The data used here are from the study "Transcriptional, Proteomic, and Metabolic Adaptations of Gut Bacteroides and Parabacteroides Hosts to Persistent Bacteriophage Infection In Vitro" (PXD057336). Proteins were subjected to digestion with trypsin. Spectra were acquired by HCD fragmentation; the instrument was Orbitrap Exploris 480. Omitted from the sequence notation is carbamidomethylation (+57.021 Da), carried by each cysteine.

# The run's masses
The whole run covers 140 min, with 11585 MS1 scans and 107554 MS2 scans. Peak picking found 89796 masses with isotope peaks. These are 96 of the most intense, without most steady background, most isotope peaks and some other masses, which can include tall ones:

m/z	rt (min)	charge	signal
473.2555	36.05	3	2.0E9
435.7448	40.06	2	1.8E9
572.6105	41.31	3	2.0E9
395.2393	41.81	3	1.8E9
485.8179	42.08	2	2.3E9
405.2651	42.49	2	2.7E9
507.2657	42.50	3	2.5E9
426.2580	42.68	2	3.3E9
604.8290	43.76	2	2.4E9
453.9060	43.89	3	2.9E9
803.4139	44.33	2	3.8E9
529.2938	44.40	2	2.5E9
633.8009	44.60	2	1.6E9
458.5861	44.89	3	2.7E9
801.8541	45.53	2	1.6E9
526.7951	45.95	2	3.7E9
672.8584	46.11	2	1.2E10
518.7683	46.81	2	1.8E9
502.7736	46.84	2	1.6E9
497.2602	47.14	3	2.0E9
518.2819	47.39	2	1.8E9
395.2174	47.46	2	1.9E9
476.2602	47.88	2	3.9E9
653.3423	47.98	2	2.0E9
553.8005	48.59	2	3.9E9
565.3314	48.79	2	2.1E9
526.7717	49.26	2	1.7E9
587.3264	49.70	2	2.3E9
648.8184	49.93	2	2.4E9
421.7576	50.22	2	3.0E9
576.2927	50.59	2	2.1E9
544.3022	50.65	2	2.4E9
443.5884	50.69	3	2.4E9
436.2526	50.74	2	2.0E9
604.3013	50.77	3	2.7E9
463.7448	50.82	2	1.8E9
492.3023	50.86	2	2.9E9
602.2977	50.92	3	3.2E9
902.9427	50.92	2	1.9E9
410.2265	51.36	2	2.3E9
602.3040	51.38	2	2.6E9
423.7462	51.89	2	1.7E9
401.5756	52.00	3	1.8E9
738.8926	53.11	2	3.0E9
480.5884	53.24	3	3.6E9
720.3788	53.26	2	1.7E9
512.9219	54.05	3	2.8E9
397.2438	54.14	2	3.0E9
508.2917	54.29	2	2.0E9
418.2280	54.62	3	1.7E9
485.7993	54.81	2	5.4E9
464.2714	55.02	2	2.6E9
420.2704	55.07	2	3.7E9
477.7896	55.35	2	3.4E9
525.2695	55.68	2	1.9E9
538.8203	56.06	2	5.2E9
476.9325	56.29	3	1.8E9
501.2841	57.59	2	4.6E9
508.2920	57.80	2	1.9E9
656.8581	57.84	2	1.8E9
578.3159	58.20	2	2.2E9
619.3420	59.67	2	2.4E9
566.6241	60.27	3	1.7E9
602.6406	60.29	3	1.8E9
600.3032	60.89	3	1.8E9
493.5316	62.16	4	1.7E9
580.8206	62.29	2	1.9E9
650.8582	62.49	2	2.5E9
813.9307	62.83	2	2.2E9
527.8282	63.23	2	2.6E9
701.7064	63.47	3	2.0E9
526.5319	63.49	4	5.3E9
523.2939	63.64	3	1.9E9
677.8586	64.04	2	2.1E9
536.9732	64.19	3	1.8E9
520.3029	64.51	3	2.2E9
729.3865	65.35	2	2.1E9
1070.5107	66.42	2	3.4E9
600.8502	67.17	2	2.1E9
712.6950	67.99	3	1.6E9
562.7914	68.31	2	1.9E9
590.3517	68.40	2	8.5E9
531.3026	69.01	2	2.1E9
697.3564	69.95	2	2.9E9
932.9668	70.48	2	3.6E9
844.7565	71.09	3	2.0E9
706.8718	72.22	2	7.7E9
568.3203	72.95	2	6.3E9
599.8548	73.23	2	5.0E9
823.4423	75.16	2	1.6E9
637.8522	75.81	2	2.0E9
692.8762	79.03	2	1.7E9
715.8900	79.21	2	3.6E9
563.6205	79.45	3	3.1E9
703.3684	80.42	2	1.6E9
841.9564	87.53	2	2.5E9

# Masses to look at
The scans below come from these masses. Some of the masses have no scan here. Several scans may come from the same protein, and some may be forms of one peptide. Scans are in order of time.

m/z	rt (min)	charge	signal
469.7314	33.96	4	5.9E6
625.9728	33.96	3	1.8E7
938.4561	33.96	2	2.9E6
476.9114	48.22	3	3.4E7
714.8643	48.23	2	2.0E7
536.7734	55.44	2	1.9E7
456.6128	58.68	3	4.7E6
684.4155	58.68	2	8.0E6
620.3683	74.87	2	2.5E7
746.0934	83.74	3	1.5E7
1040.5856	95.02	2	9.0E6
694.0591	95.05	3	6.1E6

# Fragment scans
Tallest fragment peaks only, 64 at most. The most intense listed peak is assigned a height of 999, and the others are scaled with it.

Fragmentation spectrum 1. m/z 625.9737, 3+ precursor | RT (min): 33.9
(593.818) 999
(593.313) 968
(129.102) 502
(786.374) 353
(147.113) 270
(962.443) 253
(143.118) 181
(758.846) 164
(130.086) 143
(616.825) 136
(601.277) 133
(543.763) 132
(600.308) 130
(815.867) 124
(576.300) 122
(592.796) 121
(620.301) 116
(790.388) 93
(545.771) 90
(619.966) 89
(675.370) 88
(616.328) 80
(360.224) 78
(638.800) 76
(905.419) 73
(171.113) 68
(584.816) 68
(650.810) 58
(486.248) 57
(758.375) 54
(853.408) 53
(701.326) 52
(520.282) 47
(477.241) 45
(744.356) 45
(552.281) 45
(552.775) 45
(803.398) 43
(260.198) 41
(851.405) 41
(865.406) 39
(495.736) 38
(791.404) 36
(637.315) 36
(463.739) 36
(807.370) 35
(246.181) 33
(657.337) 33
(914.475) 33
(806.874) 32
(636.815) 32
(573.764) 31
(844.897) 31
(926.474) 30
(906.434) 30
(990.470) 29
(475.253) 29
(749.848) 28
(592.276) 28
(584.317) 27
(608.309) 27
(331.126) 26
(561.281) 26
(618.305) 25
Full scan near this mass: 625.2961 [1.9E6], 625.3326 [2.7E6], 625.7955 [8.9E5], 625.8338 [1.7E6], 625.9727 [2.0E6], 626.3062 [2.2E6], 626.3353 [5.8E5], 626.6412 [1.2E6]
Rank 1: AVTRGDGEKGDDVTDNVK
Estimated confidence: very high, 99%
Protein: DNA ligase (ligA, A0AAQ0LPU5, Bacteroides intestinalis)
Assignments: 129.102: y1-H2O; 130.086: y1-NH3; 143.118: a2; 147.113: y1; 171.113: b2; 246.181: y2; 331.126: int. TDN; 360.224: y3; 475.253: y4; 477.241: b10-H2O^2; 486.248: b10^2; 543.763: b11^2; 545.771: y10^2; 576.300: y5; 592.276: b12-H2O^2; 600.308: b6; 601.277: b12^2; 619.966: p-H2O^3; 620.301: p-NH3^3; 638.800: y12^2; 650.810: b13^2; 657.337: b7; 675.370: y6; 701.326: b14^2; 749.848: b15-H2O^2; 758.375: a8; 758.846: b15^2; 786.374: b8; 790.388: y7; 806.874: b16-H2O^2; 807.370: b16-H2O^2 M+1; 815.867: b16^2; 844.897: y16-NH3^2; 853.408: y16^2; 865.406: b17^2; 905.419: y8; 914.475: b9; 962.443: y9

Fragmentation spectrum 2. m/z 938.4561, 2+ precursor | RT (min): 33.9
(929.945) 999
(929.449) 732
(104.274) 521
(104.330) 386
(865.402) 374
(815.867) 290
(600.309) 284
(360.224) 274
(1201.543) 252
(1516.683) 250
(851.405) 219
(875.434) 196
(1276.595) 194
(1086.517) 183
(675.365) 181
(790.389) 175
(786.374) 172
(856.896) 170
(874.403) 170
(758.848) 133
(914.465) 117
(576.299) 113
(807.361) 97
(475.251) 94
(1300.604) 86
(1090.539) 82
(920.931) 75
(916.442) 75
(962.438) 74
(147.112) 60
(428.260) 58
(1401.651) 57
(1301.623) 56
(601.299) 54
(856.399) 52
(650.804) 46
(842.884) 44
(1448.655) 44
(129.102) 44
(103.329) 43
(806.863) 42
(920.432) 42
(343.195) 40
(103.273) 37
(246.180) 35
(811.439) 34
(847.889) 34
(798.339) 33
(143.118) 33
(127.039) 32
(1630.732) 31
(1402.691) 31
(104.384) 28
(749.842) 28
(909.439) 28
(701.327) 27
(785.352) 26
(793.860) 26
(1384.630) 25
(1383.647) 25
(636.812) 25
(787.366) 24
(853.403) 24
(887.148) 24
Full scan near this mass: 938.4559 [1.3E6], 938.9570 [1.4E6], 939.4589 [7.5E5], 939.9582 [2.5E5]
The same neutral mass as scan 1, at another charge and at about the same time. The peaks in common include that scan's y2, y3, y4, y5, y6, y7, y9 and y16^2.
Rank 1: AVTRGDGEKGDDVTDNVK
Estimated confidence: very high, 99%
Protein: DNA ligase (ligA, A0AAQ0LPU5, Bacteroides intestinalis)
Assignments: 129.102: y1-H2O; 143.118: a2; 147.112: y1; 246.180: y2; 343.195: y3-NH3; 360.224: y3; 428.260: b4; 475.251: y4; 576.299: y5; 600.309: b6; 650.804: b13^2; 675.365: y6; 701.327: b14^2; 749.842: b15-H2O^2; 758.848: b15^2; 786.374: b8; 790.389: y7; 793.860: y15-H2O^2; 806.863: b16-H2O^2; 807.361: b16-NH3^2; 815.867: b16^2; 853.403: y16^2; 856.399: b17-H2O^2; 856.896: b17-NH3^2; 865.402: b17^2; 914.465: b9; 929.449: p-H2O^2; 929.945: p-NH3^2; 962.438: y9; 1086.517: b11; 1090.539: y10; 1201.543: b12; 1276.595: y12; 1300.604: b13; 1383.647: b14-H2O; 1384.630: b14-NH3; 1401.651: b14; 1448.655: y14; 1516.683: b15; 1630.732: b16

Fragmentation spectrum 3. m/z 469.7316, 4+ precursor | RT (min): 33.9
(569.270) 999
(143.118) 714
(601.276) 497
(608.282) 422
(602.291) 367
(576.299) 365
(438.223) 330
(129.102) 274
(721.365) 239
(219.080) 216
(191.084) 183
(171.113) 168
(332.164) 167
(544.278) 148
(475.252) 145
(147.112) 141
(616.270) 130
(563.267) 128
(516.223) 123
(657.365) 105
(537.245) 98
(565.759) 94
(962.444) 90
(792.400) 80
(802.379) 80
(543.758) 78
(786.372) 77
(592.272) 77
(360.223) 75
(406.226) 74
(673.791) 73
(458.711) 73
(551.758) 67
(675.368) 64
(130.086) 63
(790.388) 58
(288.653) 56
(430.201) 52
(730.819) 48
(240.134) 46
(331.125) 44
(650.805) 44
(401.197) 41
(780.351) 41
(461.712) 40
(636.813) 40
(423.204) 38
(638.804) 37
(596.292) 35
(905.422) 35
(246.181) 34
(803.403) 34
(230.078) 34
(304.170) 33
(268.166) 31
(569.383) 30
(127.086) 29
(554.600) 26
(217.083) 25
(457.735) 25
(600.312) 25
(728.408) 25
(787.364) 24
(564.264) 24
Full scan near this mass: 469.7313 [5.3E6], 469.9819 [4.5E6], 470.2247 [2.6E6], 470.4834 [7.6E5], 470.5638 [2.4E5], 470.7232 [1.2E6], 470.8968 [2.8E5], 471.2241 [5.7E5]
Same neutral mass as scan 2, at another charge and at about the same time. Recurring here: that scan's y1, y2, y3, y4, y5, y6, y7 and y9.
Rank 1: AVTRGDGEKGDDVTDNVK
Estimated confidence: very high, 99%
Protein: DNA ligase (ligA, A0AAQ0LPU5, Bacteroides intestinalis)
Assignments: 129.102: y1-H2O; 130.086: y1-NH3; 143.118: a2; 147.112: y1; 171.113: b2; 217.083: int. TD; 230.078: int. DN; 246.181: y2; 288.653: y5^2; 331.125: int. TDN; 360.223: y3; 430.201: int. TRGD; 457.735: b9^2; 475.252: y4; 543.758: b11^2; 569.270: y16^3; 576.299: y5; 592.272: b12-H2O^2; 600.312: b6; 601.276: b12^2; 602.291: y17^3; 638.804: y12^2; 650.805: b13^2; 657.365: y6-H2O; 675.368: y6; 786.372: b8; 790.388: y7; 905.422: y8; 962.444: y9
Looks chimeric with: M(+15.99)AIANTM(+15.99)R (2+), giving 219.080: b2; 332.164: b3; 423.204: y3; 537.245: y4; 608.282: y5; 721.365: y6; 792.400: y7

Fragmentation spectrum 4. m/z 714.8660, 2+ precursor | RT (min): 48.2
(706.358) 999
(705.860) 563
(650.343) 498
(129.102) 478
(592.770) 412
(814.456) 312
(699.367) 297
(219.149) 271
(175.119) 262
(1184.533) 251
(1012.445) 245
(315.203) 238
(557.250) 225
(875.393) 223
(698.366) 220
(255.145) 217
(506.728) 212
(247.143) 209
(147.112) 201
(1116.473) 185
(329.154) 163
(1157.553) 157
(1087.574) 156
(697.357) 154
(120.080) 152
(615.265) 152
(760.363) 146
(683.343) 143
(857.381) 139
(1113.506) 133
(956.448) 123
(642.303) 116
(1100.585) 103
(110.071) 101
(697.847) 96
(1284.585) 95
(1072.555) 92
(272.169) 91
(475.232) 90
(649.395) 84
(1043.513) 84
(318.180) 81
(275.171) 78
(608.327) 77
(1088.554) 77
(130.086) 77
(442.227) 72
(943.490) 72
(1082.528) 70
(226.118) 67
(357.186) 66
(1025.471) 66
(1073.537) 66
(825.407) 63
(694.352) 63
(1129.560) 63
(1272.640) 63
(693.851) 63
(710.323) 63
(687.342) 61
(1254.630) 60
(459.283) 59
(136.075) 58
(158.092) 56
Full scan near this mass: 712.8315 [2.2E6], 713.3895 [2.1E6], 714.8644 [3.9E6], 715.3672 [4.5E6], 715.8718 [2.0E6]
Rank 1: EAREEPLFANPR
Estimated confidence: very high, 99%
Protein: DNA ligase (ligA, A0AAQ0LPU5, Bacteroides intestinalis)
Assignments: 120.080: F immonium; 158.092: y1-NH3; 175.119: y1; 255.145: y2-NH3; 272.169: y2; 357.186: b3; 615.265: b5; 650.343: y11^2; 705.860: p-H2O^2; 706.358: p-NH3^2; 814.456: y7; 825.407: b7; 943.490: y8; 1043.513: b9; 1072.555: y9; 1129.560: a10; 1157.553: b10
Looks chimeric with: RGDMNSPVLVGGAR (2+), giving 329.154: b3; 1100.585: y11; 1254.630: b13; 1272.640: y13

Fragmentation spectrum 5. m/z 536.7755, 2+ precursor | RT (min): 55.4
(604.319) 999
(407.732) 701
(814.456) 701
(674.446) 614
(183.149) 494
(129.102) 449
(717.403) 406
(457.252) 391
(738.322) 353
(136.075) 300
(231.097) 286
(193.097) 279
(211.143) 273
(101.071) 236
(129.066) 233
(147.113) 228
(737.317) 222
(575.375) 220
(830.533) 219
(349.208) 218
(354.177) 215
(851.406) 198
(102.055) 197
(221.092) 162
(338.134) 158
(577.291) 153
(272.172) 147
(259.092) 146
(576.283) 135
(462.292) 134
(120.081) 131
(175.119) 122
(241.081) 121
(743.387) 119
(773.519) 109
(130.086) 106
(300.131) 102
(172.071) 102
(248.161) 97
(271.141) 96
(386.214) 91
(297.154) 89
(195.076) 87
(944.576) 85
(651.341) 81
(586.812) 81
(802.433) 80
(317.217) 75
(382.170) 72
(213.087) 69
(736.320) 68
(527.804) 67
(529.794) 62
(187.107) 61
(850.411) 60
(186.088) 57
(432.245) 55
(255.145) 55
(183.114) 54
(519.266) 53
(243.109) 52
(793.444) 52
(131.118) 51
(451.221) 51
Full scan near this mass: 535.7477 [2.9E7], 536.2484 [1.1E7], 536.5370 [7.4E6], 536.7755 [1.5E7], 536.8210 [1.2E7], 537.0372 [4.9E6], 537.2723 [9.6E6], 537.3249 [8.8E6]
Compared with scan 4, the neutral mass is about 356.18 Da lighter. Shared peaks include that scan's y1, y2 and y7. Moved by the same mass: scan 4's b5 to 259.092 (b2 here).
Rank 1: EEPLFANPR
Estimated confidence: very high, 99%
Protein: DNA ligase (ligA, A0AAQ0LPU5, Bacteroides intestinalis)
Assignments: 102.055: a1; 120.081: F immonium; 175.119: y1; 231.097: a2; 241.081: b2-H2O; 255.145: y2-NH3; 259.092: b2; 272.172: y2; 338.134: b3-H2O; 386.214: y3; 407.732: y7^2; 451.221: b4-H2O; 457.252: y4; 604.319: y5; 717.403: y6; 814.456: y7

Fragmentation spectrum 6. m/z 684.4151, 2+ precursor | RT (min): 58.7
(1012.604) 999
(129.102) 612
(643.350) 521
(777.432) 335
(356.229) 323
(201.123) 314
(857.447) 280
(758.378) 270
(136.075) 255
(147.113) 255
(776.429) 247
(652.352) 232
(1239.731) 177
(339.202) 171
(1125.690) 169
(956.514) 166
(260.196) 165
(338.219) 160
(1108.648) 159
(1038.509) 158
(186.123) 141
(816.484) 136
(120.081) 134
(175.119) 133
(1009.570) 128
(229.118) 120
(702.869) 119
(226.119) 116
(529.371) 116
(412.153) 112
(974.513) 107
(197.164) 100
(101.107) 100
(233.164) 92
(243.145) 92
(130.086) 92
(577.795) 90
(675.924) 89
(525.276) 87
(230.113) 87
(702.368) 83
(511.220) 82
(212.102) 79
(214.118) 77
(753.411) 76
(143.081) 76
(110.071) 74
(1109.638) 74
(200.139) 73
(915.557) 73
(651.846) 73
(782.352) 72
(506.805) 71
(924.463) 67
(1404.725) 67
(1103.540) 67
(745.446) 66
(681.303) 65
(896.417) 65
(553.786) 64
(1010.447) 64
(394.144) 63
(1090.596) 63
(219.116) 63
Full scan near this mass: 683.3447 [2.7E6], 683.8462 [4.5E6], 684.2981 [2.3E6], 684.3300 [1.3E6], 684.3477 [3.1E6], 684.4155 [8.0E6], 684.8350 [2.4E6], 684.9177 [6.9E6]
Rank 1: KNLPVATDGIVLK
Estimated confidence: very high, 99%
Protein: DNA ligase (ligA, A0AAQ0LPU5, Bacteroides intestinalis)
Assignments: 101.107: a1; 129.102: y1-H2O; 130.086: y1-NH3; 147.113: y1; 226.119: b2-NH3; 243.145: b2; 260.196: y2; 338.219: b3-H2O; 339.202: b3-NH3; 356.229: b3; 506.805: y10^2; 529.371: y5; 745.446: y7; 816.484: y8; 915.557: y9; 1009.570: b10; 1012.604: y10; 1108.648: b11; 1125.690: y11; 1239.731: y12

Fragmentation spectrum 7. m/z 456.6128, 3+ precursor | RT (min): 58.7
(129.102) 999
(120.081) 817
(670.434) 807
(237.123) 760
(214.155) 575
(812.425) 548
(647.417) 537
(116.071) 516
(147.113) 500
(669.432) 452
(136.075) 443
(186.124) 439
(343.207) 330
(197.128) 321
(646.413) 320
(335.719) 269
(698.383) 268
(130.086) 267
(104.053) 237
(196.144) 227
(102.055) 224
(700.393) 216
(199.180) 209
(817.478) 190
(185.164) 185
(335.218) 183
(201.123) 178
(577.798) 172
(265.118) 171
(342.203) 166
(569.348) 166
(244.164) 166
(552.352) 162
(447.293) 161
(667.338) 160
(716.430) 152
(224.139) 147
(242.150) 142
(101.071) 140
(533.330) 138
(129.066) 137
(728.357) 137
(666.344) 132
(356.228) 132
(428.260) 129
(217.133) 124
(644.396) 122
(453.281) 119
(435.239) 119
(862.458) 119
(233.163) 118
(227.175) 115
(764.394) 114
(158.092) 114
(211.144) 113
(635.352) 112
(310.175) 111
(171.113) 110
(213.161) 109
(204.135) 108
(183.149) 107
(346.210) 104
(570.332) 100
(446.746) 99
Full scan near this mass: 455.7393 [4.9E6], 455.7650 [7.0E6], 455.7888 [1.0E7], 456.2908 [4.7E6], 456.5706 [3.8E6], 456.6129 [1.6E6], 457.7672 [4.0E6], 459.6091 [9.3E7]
Rank 1: KNLPVATDGIVLK
Estimated confidence: high, 90%
Protein: DNA ligase (ligA, A0AAQ0LPU5, Bacteroides intestinalis)
Assignments: 129.102: y1-H2O; 130.086: y1-NH3; 147.113: y1; 356.228: b3; 453.281: b4; 552.352: b5; 644.396: y6

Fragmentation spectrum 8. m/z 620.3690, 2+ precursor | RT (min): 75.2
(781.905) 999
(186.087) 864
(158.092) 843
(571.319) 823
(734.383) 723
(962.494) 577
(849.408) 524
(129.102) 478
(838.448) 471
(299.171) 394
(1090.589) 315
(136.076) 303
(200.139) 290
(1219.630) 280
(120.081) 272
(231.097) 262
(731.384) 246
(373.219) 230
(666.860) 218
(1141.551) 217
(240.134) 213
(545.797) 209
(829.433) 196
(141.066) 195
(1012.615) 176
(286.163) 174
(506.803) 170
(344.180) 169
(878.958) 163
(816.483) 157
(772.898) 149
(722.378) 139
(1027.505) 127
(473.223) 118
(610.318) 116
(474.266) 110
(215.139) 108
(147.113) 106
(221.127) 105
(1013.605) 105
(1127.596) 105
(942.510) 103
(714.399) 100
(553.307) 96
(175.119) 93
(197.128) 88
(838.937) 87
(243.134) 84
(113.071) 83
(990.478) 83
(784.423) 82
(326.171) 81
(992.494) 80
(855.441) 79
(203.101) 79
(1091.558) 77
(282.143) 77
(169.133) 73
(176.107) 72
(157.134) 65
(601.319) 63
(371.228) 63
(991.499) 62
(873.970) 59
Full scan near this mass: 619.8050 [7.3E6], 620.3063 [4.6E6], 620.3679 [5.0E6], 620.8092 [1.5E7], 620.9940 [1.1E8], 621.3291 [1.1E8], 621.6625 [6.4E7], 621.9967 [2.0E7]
Compared with scan 6, this peptide measures about 128.09 Da lighter. Recurring here: that scan's y1, y8, y10 and y10^2.
Rank 1: NLPVATDGIVLK
Estimated confidence: high, 90%
Protein: DNA ligase (ligA, A0AAQ0LPU5, Bacteroides intestinalis)
Assignments: 129.102: y1-H2O; 147.113: y1; 200.139: a2; 373.219: y7^2; 506.803: y10^2; 816.483: y8; 1012.615: y10
Looks chimeric with: NAITELEKLDYPTPTR (3+), giving 175.119: y1; 186.087: b2; 299.171: b3; 474.266: y4; 571.319: y5; 734.383: y6; 849.408: y7; 962.494: y8; 1090.589: y9; 1127.596: b10; 1219.630: y10

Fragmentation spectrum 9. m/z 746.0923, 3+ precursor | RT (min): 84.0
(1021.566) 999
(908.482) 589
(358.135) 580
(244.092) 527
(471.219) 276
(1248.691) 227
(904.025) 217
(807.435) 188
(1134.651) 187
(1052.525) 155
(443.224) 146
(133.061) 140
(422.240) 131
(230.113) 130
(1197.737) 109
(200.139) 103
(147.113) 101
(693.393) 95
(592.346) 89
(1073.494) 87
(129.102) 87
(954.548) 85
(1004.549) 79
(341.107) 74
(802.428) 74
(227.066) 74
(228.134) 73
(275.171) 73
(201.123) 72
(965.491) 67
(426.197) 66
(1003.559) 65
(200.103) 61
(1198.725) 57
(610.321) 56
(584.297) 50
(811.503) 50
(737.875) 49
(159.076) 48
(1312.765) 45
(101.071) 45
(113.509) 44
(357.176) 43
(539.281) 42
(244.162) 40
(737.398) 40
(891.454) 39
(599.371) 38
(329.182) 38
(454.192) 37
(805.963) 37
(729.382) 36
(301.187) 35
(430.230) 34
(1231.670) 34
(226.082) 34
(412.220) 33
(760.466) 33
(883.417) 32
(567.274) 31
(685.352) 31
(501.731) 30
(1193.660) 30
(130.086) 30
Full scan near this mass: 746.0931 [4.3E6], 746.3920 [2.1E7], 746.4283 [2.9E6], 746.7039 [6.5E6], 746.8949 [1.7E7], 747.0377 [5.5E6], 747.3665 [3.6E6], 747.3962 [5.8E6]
Rank 1: TGAVTPVANLDPVQLSGTIVKR
Estimated confidence: high, 90%
Protein: DNA ligase (ligA, A0AAQ0LPU5, Bacteroides intestinalis)
Assignments: 101.071: Q immonium; 159.076: b2; 230.113: b3; 301.187: a4; 329.182: b4; 412.220: b5-H2O; 430.230: b5; 599.371: y11^2; 760.466: y7; 805.963: y15^2; 904.025: y17^2; 954.548: y18^2; 1197.737: y11; 1312.765: y12
Looks chimeric with: DQNILTNTGLFQK (2+), giving 147.113: y1; 244.092: b2; 275.171: y2; 358.135: b3; 422.240: y3; 471.219: b4; 592.346: y5; 685.352: b6; 693.393: y6; 807.435: y7; 908.482: y8; 1021.566: y9; 1134.651: y10; 1248.691: y11

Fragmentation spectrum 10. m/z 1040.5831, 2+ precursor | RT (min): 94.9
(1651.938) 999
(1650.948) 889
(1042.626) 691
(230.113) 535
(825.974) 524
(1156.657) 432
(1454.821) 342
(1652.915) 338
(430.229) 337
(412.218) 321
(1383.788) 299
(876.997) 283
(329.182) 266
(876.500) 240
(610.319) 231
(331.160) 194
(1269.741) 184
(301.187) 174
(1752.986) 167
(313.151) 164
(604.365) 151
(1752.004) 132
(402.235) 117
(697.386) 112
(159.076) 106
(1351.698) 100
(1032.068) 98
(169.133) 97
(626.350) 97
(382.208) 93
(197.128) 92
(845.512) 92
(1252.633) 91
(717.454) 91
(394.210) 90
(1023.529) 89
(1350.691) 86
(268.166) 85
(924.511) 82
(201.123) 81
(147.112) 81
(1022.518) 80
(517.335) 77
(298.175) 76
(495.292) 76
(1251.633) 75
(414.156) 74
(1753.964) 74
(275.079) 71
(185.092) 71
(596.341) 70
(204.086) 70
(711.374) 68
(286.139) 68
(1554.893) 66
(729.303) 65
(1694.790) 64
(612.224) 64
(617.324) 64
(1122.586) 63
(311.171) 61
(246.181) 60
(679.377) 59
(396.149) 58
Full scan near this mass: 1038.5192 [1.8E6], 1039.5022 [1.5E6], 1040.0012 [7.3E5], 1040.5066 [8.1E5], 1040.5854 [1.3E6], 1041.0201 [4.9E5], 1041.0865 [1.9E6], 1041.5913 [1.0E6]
Compared with scan 9, this peptide measures about 156.10 Da lighter. Recurring here: that scan's b2, b3, b4 and b5. Moved by the same mass, divided by the ion's charge: scan 9's y7 to 604.365 (y6 here), y12 to 1156.657 (y11 here), y17^2 to 825.974 (y16^2 here), y18^2 to 876.500 (y17^2 here).
Rank 1: TGAVTPVANLDPVQLSGTIVK
Estimated confidence: very high, 99%
Protein: DNA ligase (ligA, A0AAQ0LPU5, Bacteroides intestinalis)
Assignments: 147.112: y1; 159.076: b2; 169.133: int. PV-CO; 197.128: int. PV; 201.123: int. VT; 230.113: b3; 246.181: y2; 268.166: int. PVA; 298.175: int. VTP; 301.187: a4; 311.171: b4-H2O; 329.182: b4; 382.208: int. PVAN; 402.235: a5; 412.218: b5-H2O; 430.229: b5; 495.292: int. PVANL; 517.335: y5; 604.365: y6; 610.319: int. PVANLD; 626.350: b7; 679.377: b8-H2O; 697.386: b8; 717.454: y7; 825.974: y16^2; 845.512: y8; 876.500: y17^2; 876.997: y17^2 M+1; 924.511: b10; 1022.518: b11-NH3; 1023.529: b11-NH3 M+1; 1032.068: p-NH3^2; 1156.657: y11; 1269.741: y12; 1383.788: y13; 1454.821: y14; 1650.948: y16; 1651.938: y16 M+1; 1752.004: y17

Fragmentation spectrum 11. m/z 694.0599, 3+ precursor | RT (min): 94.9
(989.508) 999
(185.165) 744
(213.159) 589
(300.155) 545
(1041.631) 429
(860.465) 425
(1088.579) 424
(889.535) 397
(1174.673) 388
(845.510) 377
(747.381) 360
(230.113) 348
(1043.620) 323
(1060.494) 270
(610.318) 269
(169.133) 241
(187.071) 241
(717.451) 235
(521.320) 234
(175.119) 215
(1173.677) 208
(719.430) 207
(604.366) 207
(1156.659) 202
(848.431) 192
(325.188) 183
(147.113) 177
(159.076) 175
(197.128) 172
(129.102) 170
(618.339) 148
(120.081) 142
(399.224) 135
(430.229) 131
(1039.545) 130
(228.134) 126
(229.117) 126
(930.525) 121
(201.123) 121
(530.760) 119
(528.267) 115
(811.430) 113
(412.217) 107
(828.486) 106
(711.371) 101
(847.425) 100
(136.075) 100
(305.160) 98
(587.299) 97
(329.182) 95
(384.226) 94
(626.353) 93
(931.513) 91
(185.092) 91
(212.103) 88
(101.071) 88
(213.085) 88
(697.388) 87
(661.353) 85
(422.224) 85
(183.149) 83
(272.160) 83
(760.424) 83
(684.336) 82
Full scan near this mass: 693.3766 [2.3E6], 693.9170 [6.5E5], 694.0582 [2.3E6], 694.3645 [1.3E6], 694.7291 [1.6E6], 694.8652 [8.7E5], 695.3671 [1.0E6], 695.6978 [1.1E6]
Same neutral mass as scan 10, at another charge and at about the same time. Shared peaks include that scan's b5, b7, b8, y1, y6, y7, y8 and y11.
Rank 1: TGAVTPVANLDPVQLSGTIVK
Estimated confidence: very high, 99%
Protein: DNA ligase (ligA, A0AAQ0LPU5, Bacteroides intestinalis)
Assignments: 101.071: Q immonium; 129.102: y1-H2O; 147.113: y1; 159.076: b2; 212.103: b3-H2O; 228.134: int. GAV; 230.113: b3; 272.160: int. AVT; 325.188: int. PVQ; 329.182: b4; 412.217: b5-H2O; 430.229: b5; 521.320: y10^2; 604.366: y6; 610.318: int. PVANLD; 626.353: b7; 697.388: b8; 717.451: y7; 811.430: b9; 828.486: y8-NH3; 845.510: y8; 1039.545: b11; 1041.631: y10; 1156.659: y11
Looks chimeric with: DALVEIECIAVR (2+), giving 175.119: y1; 187.071: b2; 300.155: b3; 399.224: b4; 528.267: b5; 618.339: y5; 747.381: y6; 860.465: y7; 989.508: y8; 1088.579: y9

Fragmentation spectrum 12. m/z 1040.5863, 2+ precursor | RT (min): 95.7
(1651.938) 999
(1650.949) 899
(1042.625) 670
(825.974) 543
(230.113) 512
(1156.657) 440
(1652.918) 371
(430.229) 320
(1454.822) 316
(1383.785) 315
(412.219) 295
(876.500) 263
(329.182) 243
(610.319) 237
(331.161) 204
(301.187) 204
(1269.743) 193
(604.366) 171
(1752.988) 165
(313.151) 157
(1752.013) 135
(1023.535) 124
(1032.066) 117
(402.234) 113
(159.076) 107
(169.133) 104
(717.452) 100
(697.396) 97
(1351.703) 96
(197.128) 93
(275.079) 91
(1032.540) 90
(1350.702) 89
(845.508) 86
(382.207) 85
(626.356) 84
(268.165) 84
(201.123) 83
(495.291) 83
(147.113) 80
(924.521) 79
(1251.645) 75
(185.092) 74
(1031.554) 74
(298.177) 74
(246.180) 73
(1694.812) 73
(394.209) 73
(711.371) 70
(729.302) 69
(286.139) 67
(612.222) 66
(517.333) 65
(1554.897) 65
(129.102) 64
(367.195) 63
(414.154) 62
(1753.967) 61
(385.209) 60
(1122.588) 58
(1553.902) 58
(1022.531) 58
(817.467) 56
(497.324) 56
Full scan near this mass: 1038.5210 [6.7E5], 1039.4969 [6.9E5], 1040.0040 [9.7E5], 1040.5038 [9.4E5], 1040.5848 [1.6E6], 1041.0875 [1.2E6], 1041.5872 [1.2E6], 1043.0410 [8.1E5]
Same neutral mass as scan 11, at another charge. Shared peaks include scan 11's b5, b7, b8, y1, y6, y7, y8 and y11.
Rank 1: TGAVTPVANLDPVQLSGTIVK
Estimated confidence: very high, 99%
Protein: DNA ligase (ligA, A0AAQ0LPU5, Bacteroides intestinalis)
Assignments: 129.102: y1-H2O; 147.113: y1; 159.076: b2; 169.133: int. PV-CO; 197.128: int. PV; 201.123: int. VT; 230.113: b3; 246.180: y2; 268.165: int. PVA; 298.177: int. VTP; 301.187: a4; 329.182: b4; 382.207: int. PVAN; 402.234: a5; 412.219: b5-H2O; 430.229: b5; 495.291: int. PVANL; 517.333: y5; 604.366: y6; 610.319: int. PVANLD; 626.356: b7; 697.396: b8; 717.452: y7; 817.467: y16-NH3^2; 825.974: y16^2; 845.508: y8; 876.500: y17^2; 924.521: b10; 1032.066: p-NH3^2; 1156.657: y11; 1269.743: y12; 1383.785: y13; 1454.822: y14; 1553.902: y15; 1554.897: y15 M+1; 1650.949: y16; 1752.013: y17

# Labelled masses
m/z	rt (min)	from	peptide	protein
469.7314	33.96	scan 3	AVTRGDGEKGDDVTDNVK	ligA
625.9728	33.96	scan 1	AVTRGDGEKGDDVTDNVK	ligA
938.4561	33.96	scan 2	AVTRGDGEKGDDVTDNVK	ligA
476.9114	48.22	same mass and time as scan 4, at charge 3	EAREEPLFANPR	ligA
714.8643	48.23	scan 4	EAREEPLFANPR	ligA
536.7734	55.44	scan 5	EEPLFANPR	ligA
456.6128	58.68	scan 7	KNLPVATDGIVLK	ligA
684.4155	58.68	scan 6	KNLPVATDGIVLK	ligA
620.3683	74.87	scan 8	NLPVATDGIVLK	ligA
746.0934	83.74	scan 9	TGAVTPVANLDPVQLSGTIVKR	ligA
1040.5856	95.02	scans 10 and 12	TGAVTPVANLDPVQLSGTIVK	ligA
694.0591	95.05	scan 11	TGAVTPVANLDPVQLSGTIVK	ligA

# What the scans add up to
- Scans 1, 2, 3, 4, 5, 6, 7, 8, 9, 10, 11 and 12: 7 peptides of DNA ligase (ligA, A0AAQ0LPU5, Bacteroides intestinalis). These scans cover residues 130-147, 185-196, 272-284 and 328-349 of its 665 residues.